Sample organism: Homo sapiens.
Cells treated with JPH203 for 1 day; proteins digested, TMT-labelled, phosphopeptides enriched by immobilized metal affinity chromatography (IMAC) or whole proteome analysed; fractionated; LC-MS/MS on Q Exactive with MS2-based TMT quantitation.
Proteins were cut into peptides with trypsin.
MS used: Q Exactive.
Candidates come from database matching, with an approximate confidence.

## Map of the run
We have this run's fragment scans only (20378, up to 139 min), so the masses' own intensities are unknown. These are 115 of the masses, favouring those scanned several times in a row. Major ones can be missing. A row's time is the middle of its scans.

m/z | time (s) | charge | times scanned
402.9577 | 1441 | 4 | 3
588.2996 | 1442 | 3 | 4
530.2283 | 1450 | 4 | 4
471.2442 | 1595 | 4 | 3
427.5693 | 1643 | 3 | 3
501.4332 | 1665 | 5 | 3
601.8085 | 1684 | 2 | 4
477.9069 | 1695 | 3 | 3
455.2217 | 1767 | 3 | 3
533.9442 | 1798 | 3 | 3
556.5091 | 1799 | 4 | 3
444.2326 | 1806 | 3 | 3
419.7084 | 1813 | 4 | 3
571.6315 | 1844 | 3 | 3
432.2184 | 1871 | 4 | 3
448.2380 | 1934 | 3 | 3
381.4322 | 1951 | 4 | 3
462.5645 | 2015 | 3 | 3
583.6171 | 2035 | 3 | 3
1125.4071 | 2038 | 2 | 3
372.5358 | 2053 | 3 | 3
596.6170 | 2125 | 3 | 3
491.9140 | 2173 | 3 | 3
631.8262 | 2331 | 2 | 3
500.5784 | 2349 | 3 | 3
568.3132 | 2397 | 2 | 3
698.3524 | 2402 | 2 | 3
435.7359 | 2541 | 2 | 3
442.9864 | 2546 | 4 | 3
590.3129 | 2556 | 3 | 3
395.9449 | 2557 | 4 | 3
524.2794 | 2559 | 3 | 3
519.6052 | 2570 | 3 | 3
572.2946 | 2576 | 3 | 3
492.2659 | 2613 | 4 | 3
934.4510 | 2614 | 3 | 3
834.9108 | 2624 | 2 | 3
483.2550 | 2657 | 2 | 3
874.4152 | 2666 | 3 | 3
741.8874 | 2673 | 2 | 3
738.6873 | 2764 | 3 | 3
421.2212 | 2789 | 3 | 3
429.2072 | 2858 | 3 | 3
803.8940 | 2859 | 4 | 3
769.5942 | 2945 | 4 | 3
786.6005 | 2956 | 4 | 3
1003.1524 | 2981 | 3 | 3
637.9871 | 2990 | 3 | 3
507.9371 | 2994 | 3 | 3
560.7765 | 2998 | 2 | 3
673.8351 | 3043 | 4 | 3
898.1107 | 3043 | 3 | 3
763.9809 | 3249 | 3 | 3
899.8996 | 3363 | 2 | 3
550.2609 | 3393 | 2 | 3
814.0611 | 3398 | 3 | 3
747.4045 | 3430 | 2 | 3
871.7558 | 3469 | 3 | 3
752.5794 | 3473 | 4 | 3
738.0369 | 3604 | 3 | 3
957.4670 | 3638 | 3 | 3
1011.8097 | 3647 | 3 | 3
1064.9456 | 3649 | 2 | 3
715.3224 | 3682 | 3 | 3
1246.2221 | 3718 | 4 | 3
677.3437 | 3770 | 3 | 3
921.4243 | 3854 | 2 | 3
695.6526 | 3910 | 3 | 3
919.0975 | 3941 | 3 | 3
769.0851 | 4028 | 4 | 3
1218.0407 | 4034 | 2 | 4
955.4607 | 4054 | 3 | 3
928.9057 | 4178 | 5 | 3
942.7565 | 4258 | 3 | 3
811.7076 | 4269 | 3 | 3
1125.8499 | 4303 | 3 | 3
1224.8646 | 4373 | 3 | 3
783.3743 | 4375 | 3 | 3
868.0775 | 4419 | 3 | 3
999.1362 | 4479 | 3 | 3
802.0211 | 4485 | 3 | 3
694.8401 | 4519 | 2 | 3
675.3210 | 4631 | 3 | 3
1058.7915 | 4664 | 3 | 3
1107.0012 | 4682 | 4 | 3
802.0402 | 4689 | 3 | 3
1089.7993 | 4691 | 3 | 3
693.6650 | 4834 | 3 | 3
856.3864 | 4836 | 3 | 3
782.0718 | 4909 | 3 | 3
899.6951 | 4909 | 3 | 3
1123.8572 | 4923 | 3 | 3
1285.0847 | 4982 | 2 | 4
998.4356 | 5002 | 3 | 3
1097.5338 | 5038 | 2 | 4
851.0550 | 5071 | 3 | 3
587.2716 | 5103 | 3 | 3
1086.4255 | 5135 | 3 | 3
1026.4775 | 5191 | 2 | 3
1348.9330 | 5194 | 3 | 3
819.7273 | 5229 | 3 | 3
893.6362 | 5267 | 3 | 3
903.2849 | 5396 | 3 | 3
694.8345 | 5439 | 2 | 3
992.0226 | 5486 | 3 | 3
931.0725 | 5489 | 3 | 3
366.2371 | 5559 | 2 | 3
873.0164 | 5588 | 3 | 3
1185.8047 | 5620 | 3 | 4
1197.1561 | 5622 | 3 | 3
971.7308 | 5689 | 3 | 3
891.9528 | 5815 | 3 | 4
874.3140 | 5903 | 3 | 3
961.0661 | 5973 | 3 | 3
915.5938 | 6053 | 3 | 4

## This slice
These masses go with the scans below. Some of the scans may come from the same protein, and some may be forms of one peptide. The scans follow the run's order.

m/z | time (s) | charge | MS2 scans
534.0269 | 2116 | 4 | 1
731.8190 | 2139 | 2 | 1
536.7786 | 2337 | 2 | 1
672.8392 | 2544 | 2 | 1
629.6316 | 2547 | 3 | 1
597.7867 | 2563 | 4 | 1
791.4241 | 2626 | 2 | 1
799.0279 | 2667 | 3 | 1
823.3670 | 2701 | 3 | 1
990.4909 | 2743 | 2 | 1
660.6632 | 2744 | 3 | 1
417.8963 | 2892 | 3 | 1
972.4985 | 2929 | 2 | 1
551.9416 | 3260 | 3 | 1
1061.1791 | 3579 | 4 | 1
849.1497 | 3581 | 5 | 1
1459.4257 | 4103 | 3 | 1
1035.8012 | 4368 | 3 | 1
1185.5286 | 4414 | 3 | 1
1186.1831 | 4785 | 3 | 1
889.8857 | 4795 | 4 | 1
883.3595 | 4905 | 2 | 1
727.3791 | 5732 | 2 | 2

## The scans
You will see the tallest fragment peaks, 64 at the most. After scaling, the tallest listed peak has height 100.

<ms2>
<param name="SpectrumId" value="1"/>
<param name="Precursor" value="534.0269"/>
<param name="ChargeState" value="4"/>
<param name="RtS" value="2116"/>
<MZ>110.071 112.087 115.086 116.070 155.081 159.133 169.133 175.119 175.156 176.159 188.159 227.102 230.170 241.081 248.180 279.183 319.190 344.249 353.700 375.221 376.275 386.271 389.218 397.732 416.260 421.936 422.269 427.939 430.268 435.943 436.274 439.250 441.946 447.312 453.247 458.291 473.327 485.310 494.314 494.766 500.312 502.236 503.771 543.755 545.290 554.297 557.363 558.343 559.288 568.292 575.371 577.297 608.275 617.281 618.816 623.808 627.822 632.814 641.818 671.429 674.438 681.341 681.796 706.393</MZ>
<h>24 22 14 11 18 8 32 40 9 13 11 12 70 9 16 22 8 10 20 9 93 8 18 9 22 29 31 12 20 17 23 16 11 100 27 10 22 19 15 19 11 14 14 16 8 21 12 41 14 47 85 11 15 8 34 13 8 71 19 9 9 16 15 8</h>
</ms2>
Putative peptide: [TMT6plex]-NRHS[Phospho]AQTEEPVQAK[TMT6plex] - high
Source protein: Pericentriolar material 1 protein (PCM1, Q15154)
Assigned peaks:
110.071  H immonium
112.087  R-NH3 immonium
227.102  int. EP
230.170  intact tag
319.190  b3^2
353.700  b4-H3PO4^2
376.275  y1
389.218  b5-H3PO4^2
447.312  y2
453.247  b6-H3PO4^2
500.312  b2
502.236  b6^2
503.771  b7-H3PO4^2
543.755  b7-H2O^2
557.363  y3-H2O
558.343  y3-NH3
568.292  b8-H3PO4^2
575.371  y3
608.275  b8-H2O^2
617.281  b8^2
632.814  b9-H3PO4^2
674.438  y4
681.341  b10-H3PO4^2
681.796  b9^2
706.393  b4-H3PO4

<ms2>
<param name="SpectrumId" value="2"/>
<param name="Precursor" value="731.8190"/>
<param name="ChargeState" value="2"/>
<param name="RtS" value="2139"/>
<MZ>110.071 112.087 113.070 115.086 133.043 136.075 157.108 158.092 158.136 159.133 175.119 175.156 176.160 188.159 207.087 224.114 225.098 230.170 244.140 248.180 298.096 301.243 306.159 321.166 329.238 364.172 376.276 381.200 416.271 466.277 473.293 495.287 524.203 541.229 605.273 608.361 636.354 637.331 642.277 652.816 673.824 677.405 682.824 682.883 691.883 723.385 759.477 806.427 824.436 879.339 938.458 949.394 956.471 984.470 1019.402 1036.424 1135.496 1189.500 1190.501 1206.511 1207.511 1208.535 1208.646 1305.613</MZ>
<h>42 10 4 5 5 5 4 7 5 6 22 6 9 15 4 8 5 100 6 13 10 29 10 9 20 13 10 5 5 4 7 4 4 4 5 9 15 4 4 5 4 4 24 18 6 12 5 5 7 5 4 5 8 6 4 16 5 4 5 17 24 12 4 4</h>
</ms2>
Putative peptide: [TMT6plex]-VSGYSTC[Carbamidomethyl]HS[Phospho]R - high
Source protein: EEIG family member 2 (EEIG2, Q5T8I3)
Assigned peaks:
110.071  H immonium
112.087  R-NH3 immonium
133.043  C(cam) immonium
136.075  Y immonium
157.108  y1-H2O
158.092  y1-NH3
175.119  y1
230.170  intact tag
244.140  y2-H3PO4
301.243  a1
329.238  b1
381.200  y3-H3PO4
416.271  b2
473.293  b3
541.229  y4-H3PO4
608.361  a4
636.354  b4
642.277  y5-H3PO4
682.824  precursor-H3PO4^2
723.385  b5
806.427  b6-H2O
824.436  b6
949.394  y8-H3PO4
956.471  a7
984.470  b7
1036.424  y9-H3PO4

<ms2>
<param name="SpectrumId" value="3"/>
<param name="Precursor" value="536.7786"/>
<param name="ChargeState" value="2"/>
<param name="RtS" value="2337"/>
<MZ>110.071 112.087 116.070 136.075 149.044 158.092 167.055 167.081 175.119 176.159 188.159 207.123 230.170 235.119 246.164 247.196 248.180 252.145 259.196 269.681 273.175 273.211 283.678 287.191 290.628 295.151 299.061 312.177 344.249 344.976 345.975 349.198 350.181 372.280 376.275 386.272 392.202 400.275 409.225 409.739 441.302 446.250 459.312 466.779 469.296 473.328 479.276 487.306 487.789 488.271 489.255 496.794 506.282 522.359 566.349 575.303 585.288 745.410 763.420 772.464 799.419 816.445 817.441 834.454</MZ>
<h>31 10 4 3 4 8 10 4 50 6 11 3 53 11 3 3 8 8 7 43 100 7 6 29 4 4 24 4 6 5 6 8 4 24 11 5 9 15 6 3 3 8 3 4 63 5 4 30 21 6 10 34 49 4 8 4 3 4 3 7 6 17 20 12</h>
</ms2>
Putative peptide: [TMT6plex]-GIS[Phospho]PPHR - high
Source protein: Isoform PML-2 of Protein PML (PML, P29590-8) (or a close relative)
Assigned peaks:
110.071  H immonium
112.087  R-NH3 immonium
158.092  y1-NH3
175.119  y1
230.170  intact tag
259.196  a1
287.191  b1
295.151  y2-NH3
312.177  y2
372.280  a2
392.202  y3-NH3
400.275  b2
469.296  b3-H3PO4
487.789  precursor-H3PO4^2
488.271  y4-H2O
489.255  y4-NH3
506.282  y4
566.349  b4-H3PO4
575.303  y5-H3PO4

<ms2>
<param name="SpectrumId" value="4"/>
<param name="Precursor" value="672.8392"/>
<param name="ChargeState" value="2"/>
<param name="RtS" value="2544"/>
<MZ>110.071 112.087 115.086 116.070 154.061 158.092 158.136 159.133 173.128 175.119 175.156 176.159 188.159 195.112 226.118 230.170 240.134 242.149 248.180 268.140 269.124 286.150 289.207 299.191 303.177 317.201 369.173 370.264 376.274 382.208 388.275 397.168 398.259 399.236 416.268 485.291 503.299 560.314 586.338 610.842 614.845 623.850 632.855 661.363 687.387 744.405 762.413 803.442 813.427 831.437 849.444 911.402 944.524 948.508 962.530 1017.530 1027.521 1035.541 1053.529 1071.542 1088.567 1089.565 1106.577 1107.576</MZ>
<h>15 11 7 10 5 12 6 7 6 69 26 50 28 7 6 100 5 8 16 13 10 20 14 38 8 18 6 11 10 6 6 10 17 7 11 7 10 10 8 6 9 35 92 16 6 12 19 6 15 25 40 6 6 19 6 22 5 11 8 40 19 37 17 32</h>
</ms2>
Putative peptide: [TMT6plex]-S[Phospho]VSTTGSLQR - high
Source protein: CLIP-associating protein 1 (CLASP1, Q7Z460)
Assigned peaks:
112.087  R-NH3 immonium
158.092  y1-NH3
175.119  y1
230.170  intact tag
286.150  y2-NH3
303.177  y2
369.173  a1
397.168  b1
398.259  b2-H3PO4
399.236  y3-NH3
416.268  y3
485.291  b3-H3PO4
503.299  y4
560.314  y5
586.338  b4-H3PO4
623.850  precursor-H3PO4^2
661.363  y6
687.387  b5-H3PO4
744.405  b6-H3PO4
762.413  y7
831.437  b7-H3PO4
849.444  y8
911.402  b7-H2O
944.524  b8-H3PO4
948.508  y9

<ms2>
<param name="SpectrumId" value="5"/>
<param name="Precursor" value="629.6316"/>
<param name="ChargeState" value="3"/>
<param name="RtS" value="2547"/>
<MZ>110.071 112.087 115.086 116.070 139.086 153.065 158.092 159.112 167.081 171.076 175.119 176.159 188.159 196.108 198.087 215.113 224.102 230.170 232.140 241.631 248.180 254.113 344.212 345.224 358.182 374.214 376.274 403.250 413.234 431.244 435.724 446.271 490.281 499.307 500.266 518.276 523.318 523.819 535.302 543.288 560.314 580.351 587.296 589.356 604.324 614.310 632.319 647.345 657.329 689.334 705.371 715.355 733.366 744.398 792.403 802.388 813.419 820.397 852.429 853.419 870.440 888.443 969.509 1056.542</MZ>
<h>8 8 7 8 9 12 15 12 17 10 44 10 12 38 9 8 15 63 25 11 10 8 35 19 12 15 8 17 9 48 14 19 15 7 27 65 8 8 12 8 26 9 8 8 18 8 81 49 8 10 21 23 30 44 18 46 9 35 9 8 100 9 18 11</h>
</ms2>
Putative peptide: [TMT6plex]-NSSNTSVGS[Phospho]PSNTIGR - high
Source protein: CLIP-associating protein 1 (CLASP1, Q7Z460)
Assigned peaks:
112.087  R-NH3 immonium
158.092  y1-NH3
175.119  y1
215.113  y2-NH3
230.170  intact tag
232.140  y2
344.212  b1
345.224  y3
403.250  a2
413.234  b2-H2O
431.244  b2
435.724  y9-H3PO4^2
446.271  y4
490.281  a3
500.266  b3-H2O
518.276  b3
543.288  y5-NH3
560.314  y5
604.324  a4
614.310  b4-H2O
632.319  b4
647.345  y6
705.371  a5
715.355  b5-H2O
733.366  b5
744.398  y7
792.403  a6
802.388  b6-H2O
813.419  y8-H3PO4
820.397  b6
870.440  y9-H3PO4
969.509  y10-H3PO4
1056.542  y11-H3PO4

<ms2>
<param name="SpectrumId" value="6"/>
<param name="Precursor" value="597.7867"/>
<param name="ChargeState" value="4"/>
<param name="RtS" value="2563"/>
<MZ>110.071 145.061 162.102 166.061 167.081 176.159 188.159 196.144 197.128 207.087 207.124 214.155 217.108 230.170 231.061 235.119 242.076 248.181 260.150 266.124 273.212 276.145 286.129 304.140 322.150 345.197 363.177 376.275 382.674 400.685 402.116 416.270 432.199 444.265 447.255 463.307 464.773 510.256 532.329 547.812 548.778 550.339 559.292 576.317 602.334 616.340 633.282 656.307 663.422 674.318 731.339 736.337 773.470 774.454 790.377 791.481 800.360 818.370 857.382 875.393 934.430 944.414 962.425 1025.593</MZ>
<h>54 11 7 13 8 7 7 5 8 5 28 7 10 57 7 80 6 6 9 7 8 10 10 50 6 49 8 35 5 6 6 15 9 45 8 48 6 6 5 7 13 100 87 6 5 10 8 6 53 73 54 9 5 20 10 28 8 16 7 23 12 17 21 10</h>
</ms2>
Putative peptide: [TMT6plex]-DVDDGSGSPHS[Phospho]PHQLSSK[TMT6plex] - high
Source protein: Serine/threonine-protein kinase WNK1 (WNK1, Q9H4A3)
Assigned peaks:
110.071  H immonium
145.061  int. GS
207.124  int. PH-CO
230.170  intact tag
231.061  int. DD
235.119  int. PH
266.124  int. HQ
304.140  int. SPH-H2O
322.150  int. SPH
345.197  b1
363.177  int. PHQ
376.275  y1
402.116  int. PHS[Phospho]
416.270  a2
444.265  b2
463.307  y2
464.773  y6^2
532.329  y3-H2O
547.812  y8-H3PO4^2
550.339  y3
559.292  b3
616.340  y9-H3PO4^2
633.282  b11-H3PO4^2
656.307  b4-H2O
663.422  y4
674.318  b4
731.339  b5
773.470  y5-H2O
774.454  y5-NH3
790.377  a6
791.481  y5
800.360  b6-H2O
818.370  b6
857.382  b7-H2O
875.393  b7
934.430  a8
944.414  b8-H2O
962.425  b8
1025.593  y7

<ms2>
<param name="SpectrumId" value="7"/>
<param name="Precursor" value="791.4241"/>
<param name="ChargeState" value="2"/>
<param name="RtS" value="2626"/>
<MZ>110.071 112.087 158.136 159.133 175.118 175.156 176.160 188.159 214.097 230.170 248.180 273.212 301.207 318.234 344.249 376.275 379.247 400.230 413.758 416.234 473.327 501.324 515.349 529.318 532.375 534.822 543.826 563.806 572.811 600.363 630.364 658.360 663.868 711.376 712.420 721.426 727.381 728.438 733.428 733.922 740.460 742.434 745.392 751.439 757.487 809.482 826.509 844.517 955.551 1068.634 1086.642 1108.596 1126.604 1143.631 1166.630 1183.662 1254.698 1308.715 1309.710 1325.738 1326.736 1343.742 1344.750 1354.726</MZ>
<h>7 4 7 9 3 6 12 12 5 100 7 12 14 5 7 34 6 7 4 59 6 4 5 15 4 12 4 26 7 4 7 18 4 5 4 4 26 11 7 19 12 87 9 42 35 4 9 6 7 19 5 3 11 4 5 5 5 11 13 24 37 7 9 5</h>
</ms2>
Putative peptide: [TMT6plex]-ADLES[Phospho]PQRK[TMT6plex] - high
Source protein: Krueppel-like factor 13 (KLF13, Q9Y2Y9)
Assigned peaks:
112.087  R-NH3 immonium
230.170  intact tag
273.212  a1
301.207  b1
376.275  y1
379.247  y4^2
413.758  y5-H3PO4^2
416.234  b2
501.324  a3
515.349  y2-NH3
529.318  b3
532.375  y2
534.822  y7-H3PO4^2
630.364  a4
658.360  b4
727.381  b5-H3PO4
740.460  y4-NH3
742.434  precursor-H3PO4^2
757.487  y4
826.509  y5-H3PO4
955.551  y6-H3PO4
1068.634  y7-H3PO4
1108.596  b8-H3PO4
1183.662  y8-H3PO4

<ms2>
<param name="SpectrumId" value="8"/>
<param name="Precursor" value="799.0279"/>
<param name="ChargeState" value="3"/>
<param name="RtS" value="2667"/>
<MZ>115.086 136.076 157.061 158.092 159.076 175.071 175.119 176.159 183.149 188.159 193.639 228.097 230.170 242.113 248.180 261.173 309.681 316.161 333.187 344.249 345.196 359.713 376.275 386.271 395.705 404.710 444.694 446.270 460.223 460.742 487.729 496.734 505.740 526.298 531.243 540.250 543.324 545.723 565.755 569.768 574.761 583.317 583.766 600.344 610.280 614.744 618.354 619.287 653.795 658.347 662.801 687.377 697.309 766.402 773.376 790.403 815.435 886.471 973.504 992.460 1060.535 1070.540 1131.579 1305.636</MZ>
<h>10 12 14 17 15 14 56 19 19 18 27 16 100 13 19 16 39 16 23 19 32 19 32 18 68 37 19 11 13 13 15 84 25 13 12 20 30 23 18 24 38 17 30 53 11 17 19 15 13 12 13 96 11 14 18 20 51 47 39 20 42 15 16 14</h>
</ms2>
Putative peptide: [TMT6plex]-RYS[Phospho]GDSDSSASSAQSGPLGTR - high
Source protein: GAS2-like protein 1 (GAS2L1, Q99501)
Assigned peaks:
136.076  Y immonium
157.061  int. SS-H2O
158.092  y1-NH3
159.076  int. SA
175.071  int. SS
175.119  y1
193.639  b1^2
230.170  intact tag
242.113  int. SGP
309.681  b3-H3PO4^2
316.161  y3-NH3
333.187  y3
386.271  b1
395.705  b5-H3PO4^2
444.694  b5^2
446.270  y4
496.734  b7-H3PO4^2
526.298  y5-NH3
540.250  b8-H3PO4^2
543.324  y5
545.723  b7^2
583.317  y6-NH3
583.766  b9-H3PO4^2
600.344  y6
618.354  b3-H3PO4
619.287  b10-H3PO4^2
662.801  b11-H3PO4^2
687.377  y7
790.403  b5-H3PO4
815.435  y8
886.471  y9
973.504  y10
992.460  b7-H3PO4
1060.535  y11
1131.579  y12
1305.636  y14

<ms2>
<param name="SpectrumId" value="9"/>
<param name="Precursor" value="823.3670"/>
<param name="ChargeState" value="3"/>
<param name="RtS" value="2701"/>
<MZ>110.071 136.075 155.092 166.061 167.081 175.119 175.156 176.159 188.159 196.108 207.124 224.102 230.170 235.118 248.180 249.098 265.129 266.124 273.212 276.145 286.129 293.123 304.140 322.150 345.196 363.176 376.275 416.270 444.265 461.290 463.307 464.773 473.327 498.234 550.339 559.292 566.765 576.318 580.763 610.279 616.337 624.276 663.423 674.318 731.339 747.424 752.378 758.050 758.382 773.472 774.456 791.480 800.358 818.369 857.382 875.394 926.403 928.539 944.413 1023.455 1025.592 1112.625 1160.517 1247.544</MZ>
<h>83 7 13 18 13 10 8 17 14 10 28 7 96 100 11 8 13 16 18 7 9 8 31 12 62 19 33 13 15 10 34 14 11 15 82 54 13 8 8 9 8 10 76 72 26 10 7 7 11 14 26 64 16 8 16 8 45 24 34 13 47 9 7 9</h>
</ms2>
Relative to scan 6, this peptide measures about 79.96 Da heavier. Shared peaks include that scan's b7, y1, y2, y3, y4, y5, y6^2 and y7.
Putative peptide: [TMT6plex]-DVDDGSGS[Phospho]PHS[Phospho]PHQLSSK[TMT6plex] - high
Source protein: Serine/threonine-protein kinase WNK1 (WNK1, Q9H4A3)
Assigned peaks:
110.071  H immonium
207.124  int. PH-CO
230.170  intact tag
235.118  int. PH
266.124  int. HQ
345.196  b1
363.176  int. PHQ
376.275  y1
416.270  a2
444.265  b2
463.307  y2
464.773  y6^2
550.339  y3
559.292  b3
616.337  y9-H3PO4^2
663.423  y4
674.318  b4
731.339  b5
773.472  y5-H2O
774.456  y5-NH3
791.480  y5
800.358  b6-H2O
818.369  b6
857.382  b7-H2O
875.394  b7
928.539  y6
944.413  b8-H3PO4
1025.592  y7

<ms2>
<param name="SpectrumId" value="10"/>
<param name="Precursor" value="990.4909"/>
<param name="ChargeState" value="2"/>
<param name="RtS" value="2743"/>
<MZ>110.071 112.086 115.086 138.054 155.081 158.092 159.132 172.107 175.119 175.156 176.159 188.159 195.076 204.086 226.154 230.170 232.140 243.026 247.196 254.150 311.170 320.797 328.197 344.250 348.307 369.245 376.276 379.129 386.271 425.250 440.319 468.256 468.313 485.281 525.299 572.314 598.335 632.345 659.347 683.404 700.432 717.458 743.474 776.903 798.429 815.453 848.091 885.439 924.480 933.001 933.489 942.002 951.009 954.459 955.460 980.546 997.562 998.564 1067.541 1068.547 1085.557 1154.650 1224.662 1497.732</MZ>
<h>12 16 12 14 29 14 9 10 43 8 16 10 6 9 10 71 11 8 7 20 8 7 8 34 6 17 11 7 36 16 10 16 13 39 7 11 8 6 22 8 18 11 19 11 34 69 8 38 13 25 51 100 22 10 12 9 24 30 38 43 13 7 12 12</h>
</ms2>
Putative peptide: [TMT6plex]-RVTNDIS[Phospho]PESSPGVGR - high
Source protein: Pericentriolar material 1 protein (PCM1, Q15154)
Assigned peaks:
112.086  R-NH3 immonium
158.092  y1-NH3
175.119  y1
230.170  intact tag
232.140  y2
254.150  int. PGV
311.170  int. PGVG
386.271  b1
468.256  y5-NH3
468.313  b2-NH3
485.281  y5
572.314  y6
659.347  y7
683.404  b4-NH3
700.432  b4
798.429  b5-NH3
815.453  b5
885.439  y9
954.459  y10-H3PO4
955.460  y10-H3PO4 M+1
997.562  b7-H3PO4
998.564  b7-H3PO4 M+1
1067.541  y11-H3PO4
1068.547  y11-H3PO4 M+1

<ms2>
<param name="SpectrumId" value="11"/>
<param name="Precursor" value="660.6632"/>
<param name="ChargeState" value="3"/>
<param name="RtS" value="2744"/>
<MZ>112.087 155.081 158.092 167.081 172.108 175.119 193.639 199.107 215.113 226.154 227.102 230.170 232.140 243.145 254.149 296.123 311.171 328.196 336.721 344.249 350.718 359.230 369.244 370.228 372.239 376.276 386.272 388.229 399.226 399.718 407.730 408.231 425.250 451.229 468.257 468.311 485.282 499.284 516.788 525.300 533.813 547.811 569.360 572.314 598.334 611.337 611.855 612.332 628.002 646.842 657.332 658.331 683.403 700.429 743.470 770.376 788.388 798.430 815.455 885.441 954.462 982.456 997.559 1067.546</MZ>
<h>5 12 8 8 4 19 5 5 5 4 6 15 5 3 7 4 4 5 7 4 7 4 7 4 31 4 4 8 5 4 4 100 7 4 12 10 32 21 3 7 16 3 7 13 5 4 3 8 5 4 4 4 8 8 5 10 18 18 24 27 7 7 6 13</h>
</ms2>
The same neutral mass as scan 10, in a different charge state and at about the same time. Recurring here: that scan's b1, b4, b5, y1, y2, y5, y6 and y9.
Putative peptide: [TMT6plex]-RVTNDIS[Phospho]PESSPGVGR - high
Source protein: Pericentriolar material 1 protein (PCM1, Q15154)
Assigned peaks:
112.087  R-NH3 immonium
155.081  int. PG
158.092  y1-NH3
175.119  y1
193.639  b1^2
199.107  int. PE-CO
215.113  y2-NH3
227.102  int. PE
230.170  intact tag
232.140  y2
243.145  y5^2
254.149  int. PGV
311.171  int. PGVG
350.718  b4^2
386.272  b1
388.229  y4
399.226  b5-H2O^2
399.718  b5-NH3^2
408.231  b5^2
468.257  y5-NH3
468.311  b2-NH3
485.282  y5
499.284  b7-H3PO4^2
547.811  b8-H3PO4^2
569.360  b3-NH3
572.314  y6
612.332  b9-H3PO4^2
628.002  precursor-H3PO4^3
683.403  b4-NH3
700.429  b4
770.376  y8-H2O
788.388  y8
798.430  b5-NH3
815.455  b5
885.441  y9
954.462  y10-H3PO4
997.559  b7-H3PO4
1067.546  y11-H3PO4

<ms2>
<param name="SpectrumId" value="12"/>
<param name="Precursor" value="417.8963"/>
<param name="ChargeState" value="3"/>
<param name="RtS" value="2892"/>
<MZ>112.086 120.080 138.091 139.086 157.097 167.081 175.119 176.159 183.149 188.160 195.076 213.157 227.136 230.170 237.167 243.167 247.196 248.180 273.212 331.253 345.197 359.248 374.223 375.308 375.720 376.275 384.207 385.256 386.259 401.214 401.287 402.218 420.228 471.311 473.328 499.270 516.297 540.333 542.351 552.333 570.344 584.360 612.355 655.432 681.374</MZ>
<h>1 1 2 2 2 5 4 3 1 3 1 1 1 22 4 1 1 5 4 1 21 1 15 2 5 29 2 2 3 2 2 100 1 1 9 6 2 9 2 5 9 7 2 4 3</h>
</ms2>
Putative peptide: [TMT6plex]-DGPIS[Phospho]PK[TMT6plex] - high
Source protein: PH-interacting protein (PHIP, Q8WWQ0)
Assigned peaks:
230.170  intact tag
237.167  y2^2
345.197  b1
359.248  y1-NH3
374.223  a2
376.275  y1
384.207  b2-H2O
402.218  b2
473.328  y2
499.270  b3
542.351  y3-H3PO4
584.360  a4
612.355  b4
655.432  y4-H3PO4
681.374  b5-H3PO4

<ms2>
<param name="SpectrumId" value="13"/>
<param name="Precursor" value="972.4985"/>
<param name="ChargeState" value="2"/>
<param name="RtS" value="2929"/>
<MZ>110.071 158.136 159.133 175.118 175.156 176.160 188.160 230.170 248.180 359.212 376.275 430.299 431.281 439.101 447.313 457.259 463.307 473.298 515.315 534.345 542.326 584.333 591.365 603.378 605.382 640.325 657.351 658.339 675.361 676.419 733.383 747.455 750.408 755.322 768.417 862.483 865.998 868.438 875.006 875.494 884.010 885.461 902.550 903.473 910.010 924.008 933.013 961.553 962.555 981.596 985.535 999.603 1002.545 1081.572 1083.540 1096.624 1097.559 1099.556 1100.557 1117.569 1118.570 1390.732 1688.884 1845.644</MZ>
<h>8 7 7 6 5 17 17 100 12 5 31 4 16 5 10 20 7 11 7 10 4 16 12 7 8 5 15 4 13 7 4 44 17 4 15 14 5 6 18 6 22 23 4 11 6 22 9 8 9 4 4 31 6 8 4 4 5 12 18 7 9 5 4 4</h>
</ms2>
Putative peptide: [TMT6plex]-S[Phospho]RSDIDVN[Deamidated]AAASAK[TMT6plex] - fairly high
Source protein: CLIP-associating protein 1 (CLASP1, Q7Z460)
Assigned peaks:
230.170  intact tag
376.275  y1
447.313  y2
534.345  y3
542.326  b3-H3PO4
605.382  y4
657.351  b4-H3PO4
676.419  y5
747.455  y6
755.322  b4
862.483  y7
885.461  b6-H3PO4
961.553  y8
962.555  y8 M+1
1099.556  b8-H3PO4

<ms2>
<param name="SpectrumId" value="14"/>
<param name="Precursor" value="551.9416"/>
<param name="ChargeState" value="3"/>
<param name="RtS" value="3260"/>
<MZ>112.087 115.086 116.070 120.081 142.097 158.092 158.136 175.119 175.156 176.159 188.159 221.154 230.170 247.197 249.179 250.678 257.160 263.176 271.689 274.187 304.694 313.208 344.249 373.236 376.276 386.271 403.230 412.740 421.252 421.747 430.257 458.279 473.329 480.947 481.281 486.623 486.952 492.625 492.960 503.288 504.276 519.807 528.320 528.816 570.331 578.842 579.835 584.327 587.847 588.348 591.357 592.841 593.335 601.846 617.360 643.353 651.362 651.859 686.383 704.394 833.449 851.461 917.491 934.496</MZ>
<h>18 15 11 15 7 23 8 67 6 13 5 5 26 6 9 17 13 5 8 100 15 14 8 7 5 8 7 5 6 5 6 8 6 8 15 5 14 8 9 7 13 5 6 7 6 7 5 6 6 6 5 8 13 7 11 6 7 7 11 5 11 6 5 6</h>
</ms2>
Putative peptide: [TMT6plex]-RRT[Phospho]FS[Phospho]LTEVR - fairly high / [TMT6plex]-RRT[Phospho]FSLT[Phospho]EVR - very low
Localization is not certain.
Source protein: Chromosome-associated kinesin KIF4A (KIF4A, O95239)
Assigned peaks (first sequence):
112.087  R-NH3 immonium
120.081  F immonium
158.092  y1-NH3
175.119  y1
230.170  intact tag
257.160  y2-NH3
263.176  b2-NH3^2
271.689  b2^2
274.187  y2
313.208  b3-H3PO4^2
386.271  b1
403.230  y3
504.276  y4
617.360  y5
686.383  y6-H3PO4
833.449  y7-H3PO4

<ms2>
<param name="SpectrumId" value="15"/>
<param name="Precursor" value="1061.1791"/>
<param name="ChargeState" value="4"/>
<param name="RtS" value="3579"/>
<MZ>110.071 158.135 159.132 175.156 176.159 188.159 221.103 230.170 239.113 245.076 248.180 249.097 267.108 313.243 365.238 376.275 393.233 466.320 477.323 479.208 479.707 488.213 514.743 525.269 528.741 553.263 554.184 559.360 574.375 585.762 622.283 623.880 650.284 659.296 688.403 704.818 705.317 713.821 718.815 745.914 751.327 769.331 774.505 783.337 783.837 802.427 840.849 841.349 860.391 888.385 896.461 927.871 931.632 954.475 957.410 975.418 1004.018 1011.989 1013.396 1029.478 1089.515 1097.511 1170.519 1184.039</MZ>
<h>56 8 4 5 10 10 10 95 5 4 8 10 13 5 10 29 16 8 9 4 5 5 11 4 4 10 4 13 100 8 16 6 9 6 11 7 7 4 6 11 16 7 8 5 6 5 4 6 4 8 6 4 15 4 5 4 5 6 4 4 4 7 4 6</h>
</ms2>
Putative peptide: [TMT6plex]-YC[Carbamidomethyl]S[Phospho]EHS[Phospho]VNEHEDGDGDDDEGDDEEWK[TMT6plex]PTK[TMT6plex] - high
Source protein: Chromosome-associated kinesin KIF4A (KIF4A, O95239)
Assigned peaks:
110.071  H immonium
230.170  intact tag
239.113  int. EH-CO
245.076  int. ED
249.097  int. EH-H2O
267.108  int. EH
365.238  a1
376.275  y1
393.233  b1
466.320  y4^2
477.323  y2
525.269  a2
553.263  b2
559.360  y5^2
574.375  y3
622.283  b3-H3PO4
623.880  y6^2
688.403  y7^2
745.914  y8^2
751.327  b4-H3PO4
802.427  int. EEWK[TMT6plex]
888.385  b5-H3PO4
896.461  y11^2
931.632  y4
1097.511  y15^2

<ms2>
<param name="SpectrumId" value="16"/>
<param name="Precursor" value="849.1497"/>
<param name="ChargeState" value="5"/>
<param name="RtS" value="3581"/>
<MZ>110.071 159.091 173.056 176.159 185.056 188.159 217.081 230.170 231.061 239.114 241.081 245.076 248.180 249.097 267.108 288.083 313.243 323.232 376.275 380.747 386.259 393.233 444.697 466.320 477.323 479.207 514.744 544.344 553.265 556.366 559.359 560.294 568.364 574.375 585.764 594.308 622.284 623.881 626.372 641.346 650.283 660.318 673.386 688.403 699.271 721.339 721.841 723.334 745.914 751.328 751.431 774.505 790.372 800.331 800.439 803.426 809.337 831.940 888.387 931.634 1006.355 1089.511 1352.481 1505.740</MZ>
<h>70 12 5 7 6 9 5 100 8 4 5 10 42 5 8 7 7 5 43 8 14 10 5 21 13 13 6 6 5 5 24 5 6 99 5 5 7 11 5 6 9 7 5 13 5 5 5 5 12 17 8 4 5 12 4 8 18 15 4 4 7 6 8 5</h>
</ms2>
Same neutral mass as scan 15, at another charge and at about the same time. The peaks in common include scan 15's y2, y3, y4, y4^2, y5^2, y6^2, y7^2 and y8^2.
Putative peptide: [TMT6plex]-YC[Carbamidomethyl]S[Phospho]EHS[Phospho]VNEHEDGDGDDDEGDDEEWK[TMT6plex]PTK[TMT6plex] - high
Source protein: Chromosome-associated kinesin KIF4A (KIF4A, O95239)
Assigned peaks:
110.071  H immonium
159.091  W immonium
173.056  int. DG
217.081  int. ED-CO
230.170  intact tag
231.061  int. DD
239.114  int. EH-CO
245.076  int. ED
249.097  int. EH-H2O
267.108  int. EH
288.083  int. DGD
376.275  y1
393.233  b1
444.697  b5-H3PO4^2
466.320  y4^2
477.323  y2
544.344  int. WK[TMT6plex]
553.265  b2
556.366  y3-H2O
559.359  y5^2
574.375  y3
622.284  b3-H3PO4
623.881  y6^2
673.386  int. EWK[TMT6plex]
688.403  y7^2
699.271  b9-H3PO4^2
745.914  y8^2
751.328  b4-H3PO4
803.426  y9^2
831.940  y10^2
888.387  b5-H3PO4
931.634  y4

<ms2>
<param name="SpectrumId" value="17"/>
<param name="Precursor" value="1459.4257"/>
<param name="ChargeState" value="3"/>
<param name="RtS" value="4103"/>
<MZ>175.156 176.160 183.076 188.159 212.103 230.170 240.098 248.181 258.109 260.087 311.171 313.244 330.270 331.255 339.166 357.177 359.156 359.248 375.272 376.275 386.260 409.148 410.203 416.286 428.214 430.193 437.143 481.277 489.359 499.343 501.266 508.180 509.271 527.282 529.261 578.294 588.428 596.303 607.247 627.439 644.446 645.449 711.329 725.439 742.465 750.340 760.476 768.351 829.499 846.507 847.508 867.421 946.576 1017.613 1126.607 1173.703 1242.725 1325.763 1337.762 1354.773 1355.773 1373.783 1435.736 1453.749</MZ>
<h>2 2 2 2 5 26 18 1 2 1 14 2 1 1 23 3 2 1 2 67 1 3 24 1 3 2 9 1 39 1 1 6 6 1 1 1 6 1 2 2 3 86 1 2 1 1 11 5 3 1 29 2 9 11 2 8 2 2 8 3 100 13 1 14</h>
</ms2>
Putative peptide: unidentified

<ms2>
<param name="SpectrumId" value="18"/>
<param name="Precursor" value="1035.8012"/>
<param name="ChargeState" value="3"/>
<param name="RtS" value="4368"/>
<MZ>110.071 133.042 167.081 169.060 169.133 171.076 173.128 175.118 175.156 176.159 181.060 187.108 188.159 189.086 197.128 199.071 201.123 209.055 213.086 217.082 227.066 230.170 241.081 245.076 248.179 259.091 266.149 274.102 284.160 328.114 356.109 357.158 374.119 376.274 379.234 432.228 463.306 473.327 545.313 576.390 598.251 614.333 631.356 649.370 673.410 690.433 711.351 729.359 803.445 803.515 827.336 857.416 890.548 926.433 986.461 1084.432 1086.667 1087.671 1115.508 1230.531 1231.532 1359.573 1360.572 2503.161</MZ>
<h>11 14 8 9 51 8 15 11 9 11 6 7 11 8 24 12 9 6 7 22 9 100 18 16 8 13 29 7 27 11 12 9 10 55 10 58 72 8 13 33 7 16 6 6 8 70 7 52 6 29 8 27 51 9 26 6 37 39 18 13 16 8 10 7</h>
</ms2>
Putative peptide: [TMT6plex]-SDIS[Phospho]DQEEDEESEGC[Carbamidomethyl]PVSINLSK[TMT6plex] - high
Source protein: Pericentriolar material 1 protein (PCM1, Q15154)
Assigned peaks:
133.042  C(cam) immonium
169.133  int. PV-CO
173.128  int. SI-CO
187.108  int. VS
189.086  int. ES-CO
197.128  int. PV
199.071  int. ES-H2O
201.123  int. SI
217.082  int. ES
227.066  int. ED-H2O
230.170  intact tag
241.081  int. EE-H2O
245.076  int. ED
259.091  int. EE
266.149  int. PVS-H2O
274.102  int. SEG
284.160  int. PVS
356.109  int. EED-H2O
357.158  int. C[Carbamidomethyl]PV
374.119  int. EED
376.274  y1
432.228  b2
463.306  y2
545.313  b3
576.390  y3
614.333  b4-H3PO4
673.410  y4-NH3
690.433  y4
729.359  b5-H3PO4
803.515  y5
827.336  b5
857.416  b6-H3PO4
890.548  y6
986.461  b7-H3PO4
1084.432  b7
1086.667  y8
1087.671  y8 M+1
1115.508  b8-H3PO4
1230.531  b9-H3PO4
1231.532  b9-H3PO4 M+1
1359.573  b10-H3PO4
1360.572  b10-H3PO4 M+1

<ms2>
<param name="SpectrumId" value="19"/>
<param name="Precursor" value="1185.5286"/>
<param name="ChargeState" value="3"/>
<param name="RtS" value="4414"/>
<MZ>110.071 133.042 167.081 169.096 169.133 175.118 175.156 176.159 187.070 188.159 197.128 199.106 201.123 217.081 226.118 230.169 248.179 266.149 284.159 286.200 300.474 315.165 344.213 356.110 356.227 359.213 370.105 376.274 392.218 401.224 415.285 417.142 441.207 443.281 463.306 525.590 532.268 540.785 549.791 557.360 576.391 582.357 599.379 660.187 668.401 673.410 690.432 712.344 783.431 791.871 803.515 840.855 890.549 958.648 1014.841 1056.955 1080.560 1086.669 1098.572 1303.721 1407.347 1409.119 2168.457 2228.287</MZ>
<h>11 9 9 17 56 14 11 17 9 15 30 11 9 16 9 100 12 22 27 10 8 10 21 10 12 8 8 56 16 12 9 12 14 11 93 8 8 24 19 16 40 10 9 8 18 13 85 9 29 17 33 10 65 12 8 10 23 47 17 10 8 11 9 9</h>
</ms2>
Relative to scan 18, the neutral mass is about 449.18 Da heavier. Shared peaks include scan 18's y1, y2, y3, y4, y5, y6 and y8.
Putative peptide: [TMT6plex]-NVRS[Phospho]DISDQEEDEES[Phospho]EGC[Carbamidomethyl]PVSINLSK[TMT6plex] - high
Source protein: Pericentriolar material 1 protein (PCM1, Q15154)
Assigned peaks:
133.042  C(cam) immonium
169.133  int. PV-CO
187.070  int. EG
197.128  int. PV
201.123  int. IS
230.169  intact tag
266.149  int. PVS-H2O
284.159  int. PVS
315.165  int. SIN
344.213  b1
376.274  y1
392.218  b5-H3PO4^2
415.285  a2
441.207  b5^2
443.281  b2
463.306  y2
549.791  b8-H3PO4^2
576.391  y3
582.357  b3-NH3
599.379  b3
668.401  b4-H3PO4
673.410  y4-NH3
690.432  y4
783.431  b5-H3PO4
791.871  y12-NH3^2
803.515  y5
840.855  b12-NH3^2
890.549  y6
1086.669  y8
1098.572  b8-H3PO4
1303.721  y10

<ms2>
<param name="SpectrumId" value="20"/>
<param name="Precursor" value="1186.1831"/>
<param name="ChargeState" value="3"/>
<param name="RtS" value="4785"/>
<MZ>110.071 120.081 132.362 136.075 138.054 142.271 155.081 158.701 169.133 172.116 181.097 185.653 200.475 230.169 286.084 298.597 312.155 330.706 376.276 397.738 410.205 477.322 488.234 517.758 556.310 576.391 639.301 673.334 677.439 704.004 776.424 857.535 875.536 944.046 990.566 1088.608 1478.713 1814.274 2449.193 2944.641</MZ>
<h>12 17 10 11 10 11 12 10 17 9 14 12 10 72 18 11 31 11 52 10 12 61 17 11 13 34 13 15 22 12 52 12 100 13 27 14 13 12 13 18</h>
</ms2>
Putative peptide: [TMT6plex]-RQFDEES[Phospho]LESFS[Phospho]S[Phospho]M[Oxidation]PDPVDPTTVTK[TMT6plex] - low / [TMT6plex]-RQFDEES[Phospho]LES[Phospho]FS[Phospho]SM[Oxidation]PDPVDPTTVTK[TMT6plex] - very low / [TMT6plex]-RQFDEES[Phospho]LES[Phospho]FSS[Phospho]M[Oxidation]PDPVDPTTVTK[TMT6plex] - very low
Localization is not certain.
Source protein: Pericentriolar material 1 protein (PCM1, Q15154)
Assigned peaks (first sequence):
120.081  F immonium
230.169  intact tag
312.155  int. DPV
330.706  y4-NH3^2
376.276  y1
477.322  y2
517.758  b6^2
576.391  y3
673.334  b9-H3PO4^2
677.439  y4
776.424  b4
857.535  y6-H2O
875.536  y6
990.566  y7

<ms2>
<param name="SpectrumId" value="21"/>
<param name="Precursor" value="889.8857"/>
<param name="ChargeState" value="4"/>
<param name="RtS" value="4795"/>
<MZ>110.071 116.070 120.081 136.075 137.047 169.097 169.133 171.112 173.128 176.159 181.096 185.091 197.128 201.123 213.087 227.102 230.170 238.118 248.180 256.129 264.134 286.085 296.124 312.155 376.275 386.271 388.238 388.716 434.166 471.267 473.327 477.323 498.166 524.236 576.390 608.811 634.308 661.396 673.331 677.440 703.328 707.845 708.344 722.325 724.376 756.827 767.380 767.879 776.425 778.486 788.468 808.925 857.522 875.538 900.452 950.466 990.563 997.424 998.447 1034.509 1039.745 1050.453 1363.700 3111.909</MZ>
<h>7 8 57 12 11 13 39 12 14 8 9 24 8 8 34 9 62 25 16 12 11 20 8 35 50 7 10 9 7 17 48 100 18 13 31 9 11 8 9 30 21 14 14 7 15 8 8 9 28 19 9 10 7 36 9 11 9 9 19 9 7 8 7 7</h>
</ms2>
Putative peptide: [TMT6plex]-RQFDEES[Phospho]LES[Phospho]FSS[Phospho]M[Oxidation]PDPVDPTTVTK[TMT6plex] - low / [TMT6plex]-RQFDEES[Phospho]LES[Phospho]FS[Phospho]SM[Oxidation]PDPVDPTTVTK[TMT6plex] - low / [TMT6plex]-RQFDEES[Phospho]LESFS[Phospho]S[Phospho]M[Oxidation]PDPVDPTTVTK[TMT6plex] - very low
Localization is not certain.
Source protein: Pericentriolar material 1 protein (PCM1, Q15154)
Assigned peaks (first sequence):
120.081  F immonium
230.170  intact tag
312.155  int. DPV
376.275  y1
386.271  b1
388.716  b4^2
477.323  y2
524.236  int. PDPVD
576.390  y3
608.811  b8-H3PO4^2
661.396  b3
673.331  b9-H3PO4^2
677.440  y4
722.325  b9^2
756.827  b10-H3PO4^2
776.425  b4
778.486  y5
857.522  y6-H2O
875.538  y6
990.563  y7
1034.509  b6

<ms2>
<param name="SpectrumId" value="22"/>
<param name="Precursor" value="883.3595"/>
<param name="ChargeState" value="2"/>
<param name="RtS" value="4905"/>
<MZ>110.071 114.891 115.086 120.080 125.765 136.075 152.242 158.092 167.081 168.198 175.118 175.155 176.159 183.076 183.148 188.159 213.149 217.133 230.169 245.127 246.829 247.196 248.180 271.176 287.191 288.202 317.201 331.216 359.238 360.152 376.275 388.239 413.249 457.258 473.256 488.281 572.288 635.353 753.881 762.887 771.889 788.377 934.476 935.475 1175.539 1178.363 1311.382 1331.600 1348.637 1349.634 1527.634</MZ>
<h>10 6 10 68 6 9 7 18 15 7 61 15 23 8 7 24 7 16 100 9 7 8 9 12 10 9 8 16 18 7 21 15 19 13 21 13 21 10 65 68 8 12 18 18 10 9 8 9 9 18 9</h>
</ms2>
Putative peptide: [TMT6plex]-TGS[Phospho]DFS[Phospho]M[Oxidation]FEALR - high
Source protein: Pericentriolar material 1 protein (PCM1, Q15154)
Assigned peaks:
120.080  F immonium
158.092  y1-NH3
175.118  y1
230.169  intact tag
271.176  y2-NH3
288.202  y2
331.216  b1
359.238  y3
388.239  b2
457.258  b3-H3PO4
488.281  y4
572.288  b4-H3PO4
635.353  y5

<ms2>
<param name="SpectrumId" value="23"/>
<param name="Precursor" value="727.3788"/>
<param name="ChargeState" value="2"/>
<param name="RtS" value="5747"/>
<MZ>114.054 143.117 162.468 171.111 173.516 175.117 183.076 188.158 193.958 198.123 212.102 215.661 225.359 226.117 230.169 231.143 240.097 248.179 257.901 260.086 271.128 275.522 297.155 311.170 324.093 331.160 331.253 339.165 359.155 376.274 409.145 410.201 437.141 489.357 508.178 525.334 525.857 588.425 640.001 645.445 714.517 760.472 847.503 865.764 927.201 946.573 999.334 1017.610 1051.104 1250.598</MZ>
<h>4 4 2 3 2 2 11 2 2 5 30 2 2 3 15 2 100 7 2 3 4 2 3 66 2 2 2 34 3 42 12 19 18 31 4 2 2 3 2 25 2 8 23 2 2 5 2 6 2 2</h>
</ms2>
Putative peptide: [Acetyl]-AS[Phospho]GVAVSDGVIK[TMT6plex] - high
Source protein: Cofilin-1 (CFL1, P23528)
Assigned peaks:
114.054  b1
143.117  int. VA-CO
171.111  int. VA
183.076  b2-H3PO4
230.169  intact tag
240.097  b3-H3PO4
260.086  int. SDG
324.093  int. S[Phospho]GV
339.165  b4-H3PO4
359.155  int. VSDG
376.274  y1
409.145  a4
410.201  b5-H3PO4
437.141  b4
489.357  y2
508.178  b5
588.425  y3
645.445  y4
760.472  y5
847.503  y6
946.573  y7
1017.610  y8

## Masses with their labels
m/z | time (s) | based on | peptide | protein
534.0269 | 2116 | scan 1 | [TMT6plex]-NRHS[Phospho]AQTEEPVQAK[TMT6plex] | PCM1
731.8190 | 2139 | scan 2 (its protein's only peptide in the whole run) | [TMT6plex]-VSGYSTC[Carbamidomethyl]HS[Phospho]R | EEIG2 (rests on one peptide)
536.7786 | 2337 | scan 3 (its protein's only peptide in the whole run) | [TMT6plex]-GIS[Phospho]PPHR | PML (or a close relative) (rests on one peptide)
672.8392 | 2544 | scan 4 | [TMT6plex]-S[Phospho]VSTTGSLQR | CLASP1
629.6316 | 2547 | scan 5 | [TMT6plex]-NSSNTSVGS[Phospho]PSNTIGR | CLASP1
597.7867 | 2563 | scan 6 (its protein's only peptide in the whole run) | [TMT6plex]-DVDDGSGSPHS[Phospho]PHQLSSK[TMT6plex] | WNK1 (rests on one peptide)
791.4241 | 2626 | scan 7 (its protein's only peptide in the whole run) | [TMT6plex]-ADLES[Phospho]PQRK[TMT6plex] | KLF13 (rests on one peptide)
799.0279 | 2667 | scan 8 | [TMT6plex]-RYS[Phospho]GDSDSSASSAQSGPLGTR | GAS2L1
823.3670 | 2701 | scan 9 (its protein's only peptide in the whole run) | [TMT6plex]-DVDDGSGS[Phospho]PHS[Phospho]PHQLSSK[TMT6plex] | WNK1 (rests on one peptide)
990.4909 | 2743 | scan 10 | [TMT6plex]-RVTNDIS[Phospho]PESSPGVGR | PCM1
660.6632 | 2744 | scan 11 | [TMT6plex]-RVTNDIS[Phospho]PESSPGVGR | PCM1
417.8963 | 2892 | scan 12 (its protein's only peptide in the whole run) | [TMT6plex]-DGPIS[Phospho]PK[TMT6plex] | PHIP (rests on one peptide)
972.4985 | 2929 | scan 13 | [TMT6plex]-S[Phospho]RSDIDVN[Deamidated]AAASAK[TMT6plex] | CLASP1
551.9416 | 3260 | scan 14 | [TMT6plex]-RRT[Phospho]FS[Phospho]LTEVR (site uncertain) | KIF4A
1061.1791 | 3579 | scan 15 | [TMT6plex]-YC[Carbamidomethyl]S[Phospho]EHS[Phospho]VNEHEDGDGDDDEGDDEEWK[TMT6plex]PTK[TMT6plex] | KIF4A
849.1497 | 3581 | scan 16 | [TMT6plex]-YC[Carbamidomethyl]S[Phospho]EHS[Phospho]VNEHEDGDGDDDEGDDEEWK[TMT6plex]PTK[TMT6plex] | KIF4A
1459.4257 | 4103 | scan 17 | no label | -
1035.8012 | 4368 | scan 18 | [TMT6plex]-SDIS[Phospho]DQEEDEESEGC[Carbamidomethyl]PVSINLSK[TMT6plex] | PCM1
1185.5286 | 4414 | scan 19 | [TMT6plex]-NVRS[Phospho]DISDQEEDEES[Phospho]EGC[Carbamidomethyl]PVSINLSK[TMT6plex] | PCM1
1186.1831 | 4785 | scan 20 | [TMT6plex]-RQFDEES[Phospho]LESFS[Phospho]S[Phospho]M[Oxidation]PDPVDPTTVTK[TMT6plex] (site uncertain) | PCM1
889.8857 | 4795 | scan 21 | [TMT6plex]-RQFDEES[Phospho]LES[Phospho]FSS[Phospho]M[Oxidation]PDPVDPTTVTK[TMT6plex] (site uncertain) | PCM1
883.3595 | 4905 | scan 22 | [TMT6plex]-TGS[Phospho]DFS[Phospho]M[Oxidation]FEALR | PCM1
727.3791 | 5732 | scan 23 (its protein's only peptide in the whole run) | [Acetyl]-AS[Phospho]GVAVSDGVIK[TMT6plex] | CFL1 (rests on one peptide)

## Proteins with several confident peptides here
- Scans 1, 10, 11, 18, 19, 20, 21 and 22: 6 peptides of Pericentriolar material 1 protein (PCM1, Q15154). These scans cover residues 59-74, 1251-1275, 1332-1345, 1371-1382 and 1762-1787 of its 2024 residues.
- Scans 4, 5 and 13: 3 peptides of CLIP-associating protein 1 (CLASP1, Q7Z460). These scans cover residues 588-611 and 1083-1098 of its 1538 residues.
- Scans 14, 15 and 16: 2 peptides of Chromosome-associated kinesin KIF4A (KIF4A, O95239). These scans cover residues 797-806 and 1046-1074 of its 1232 residues.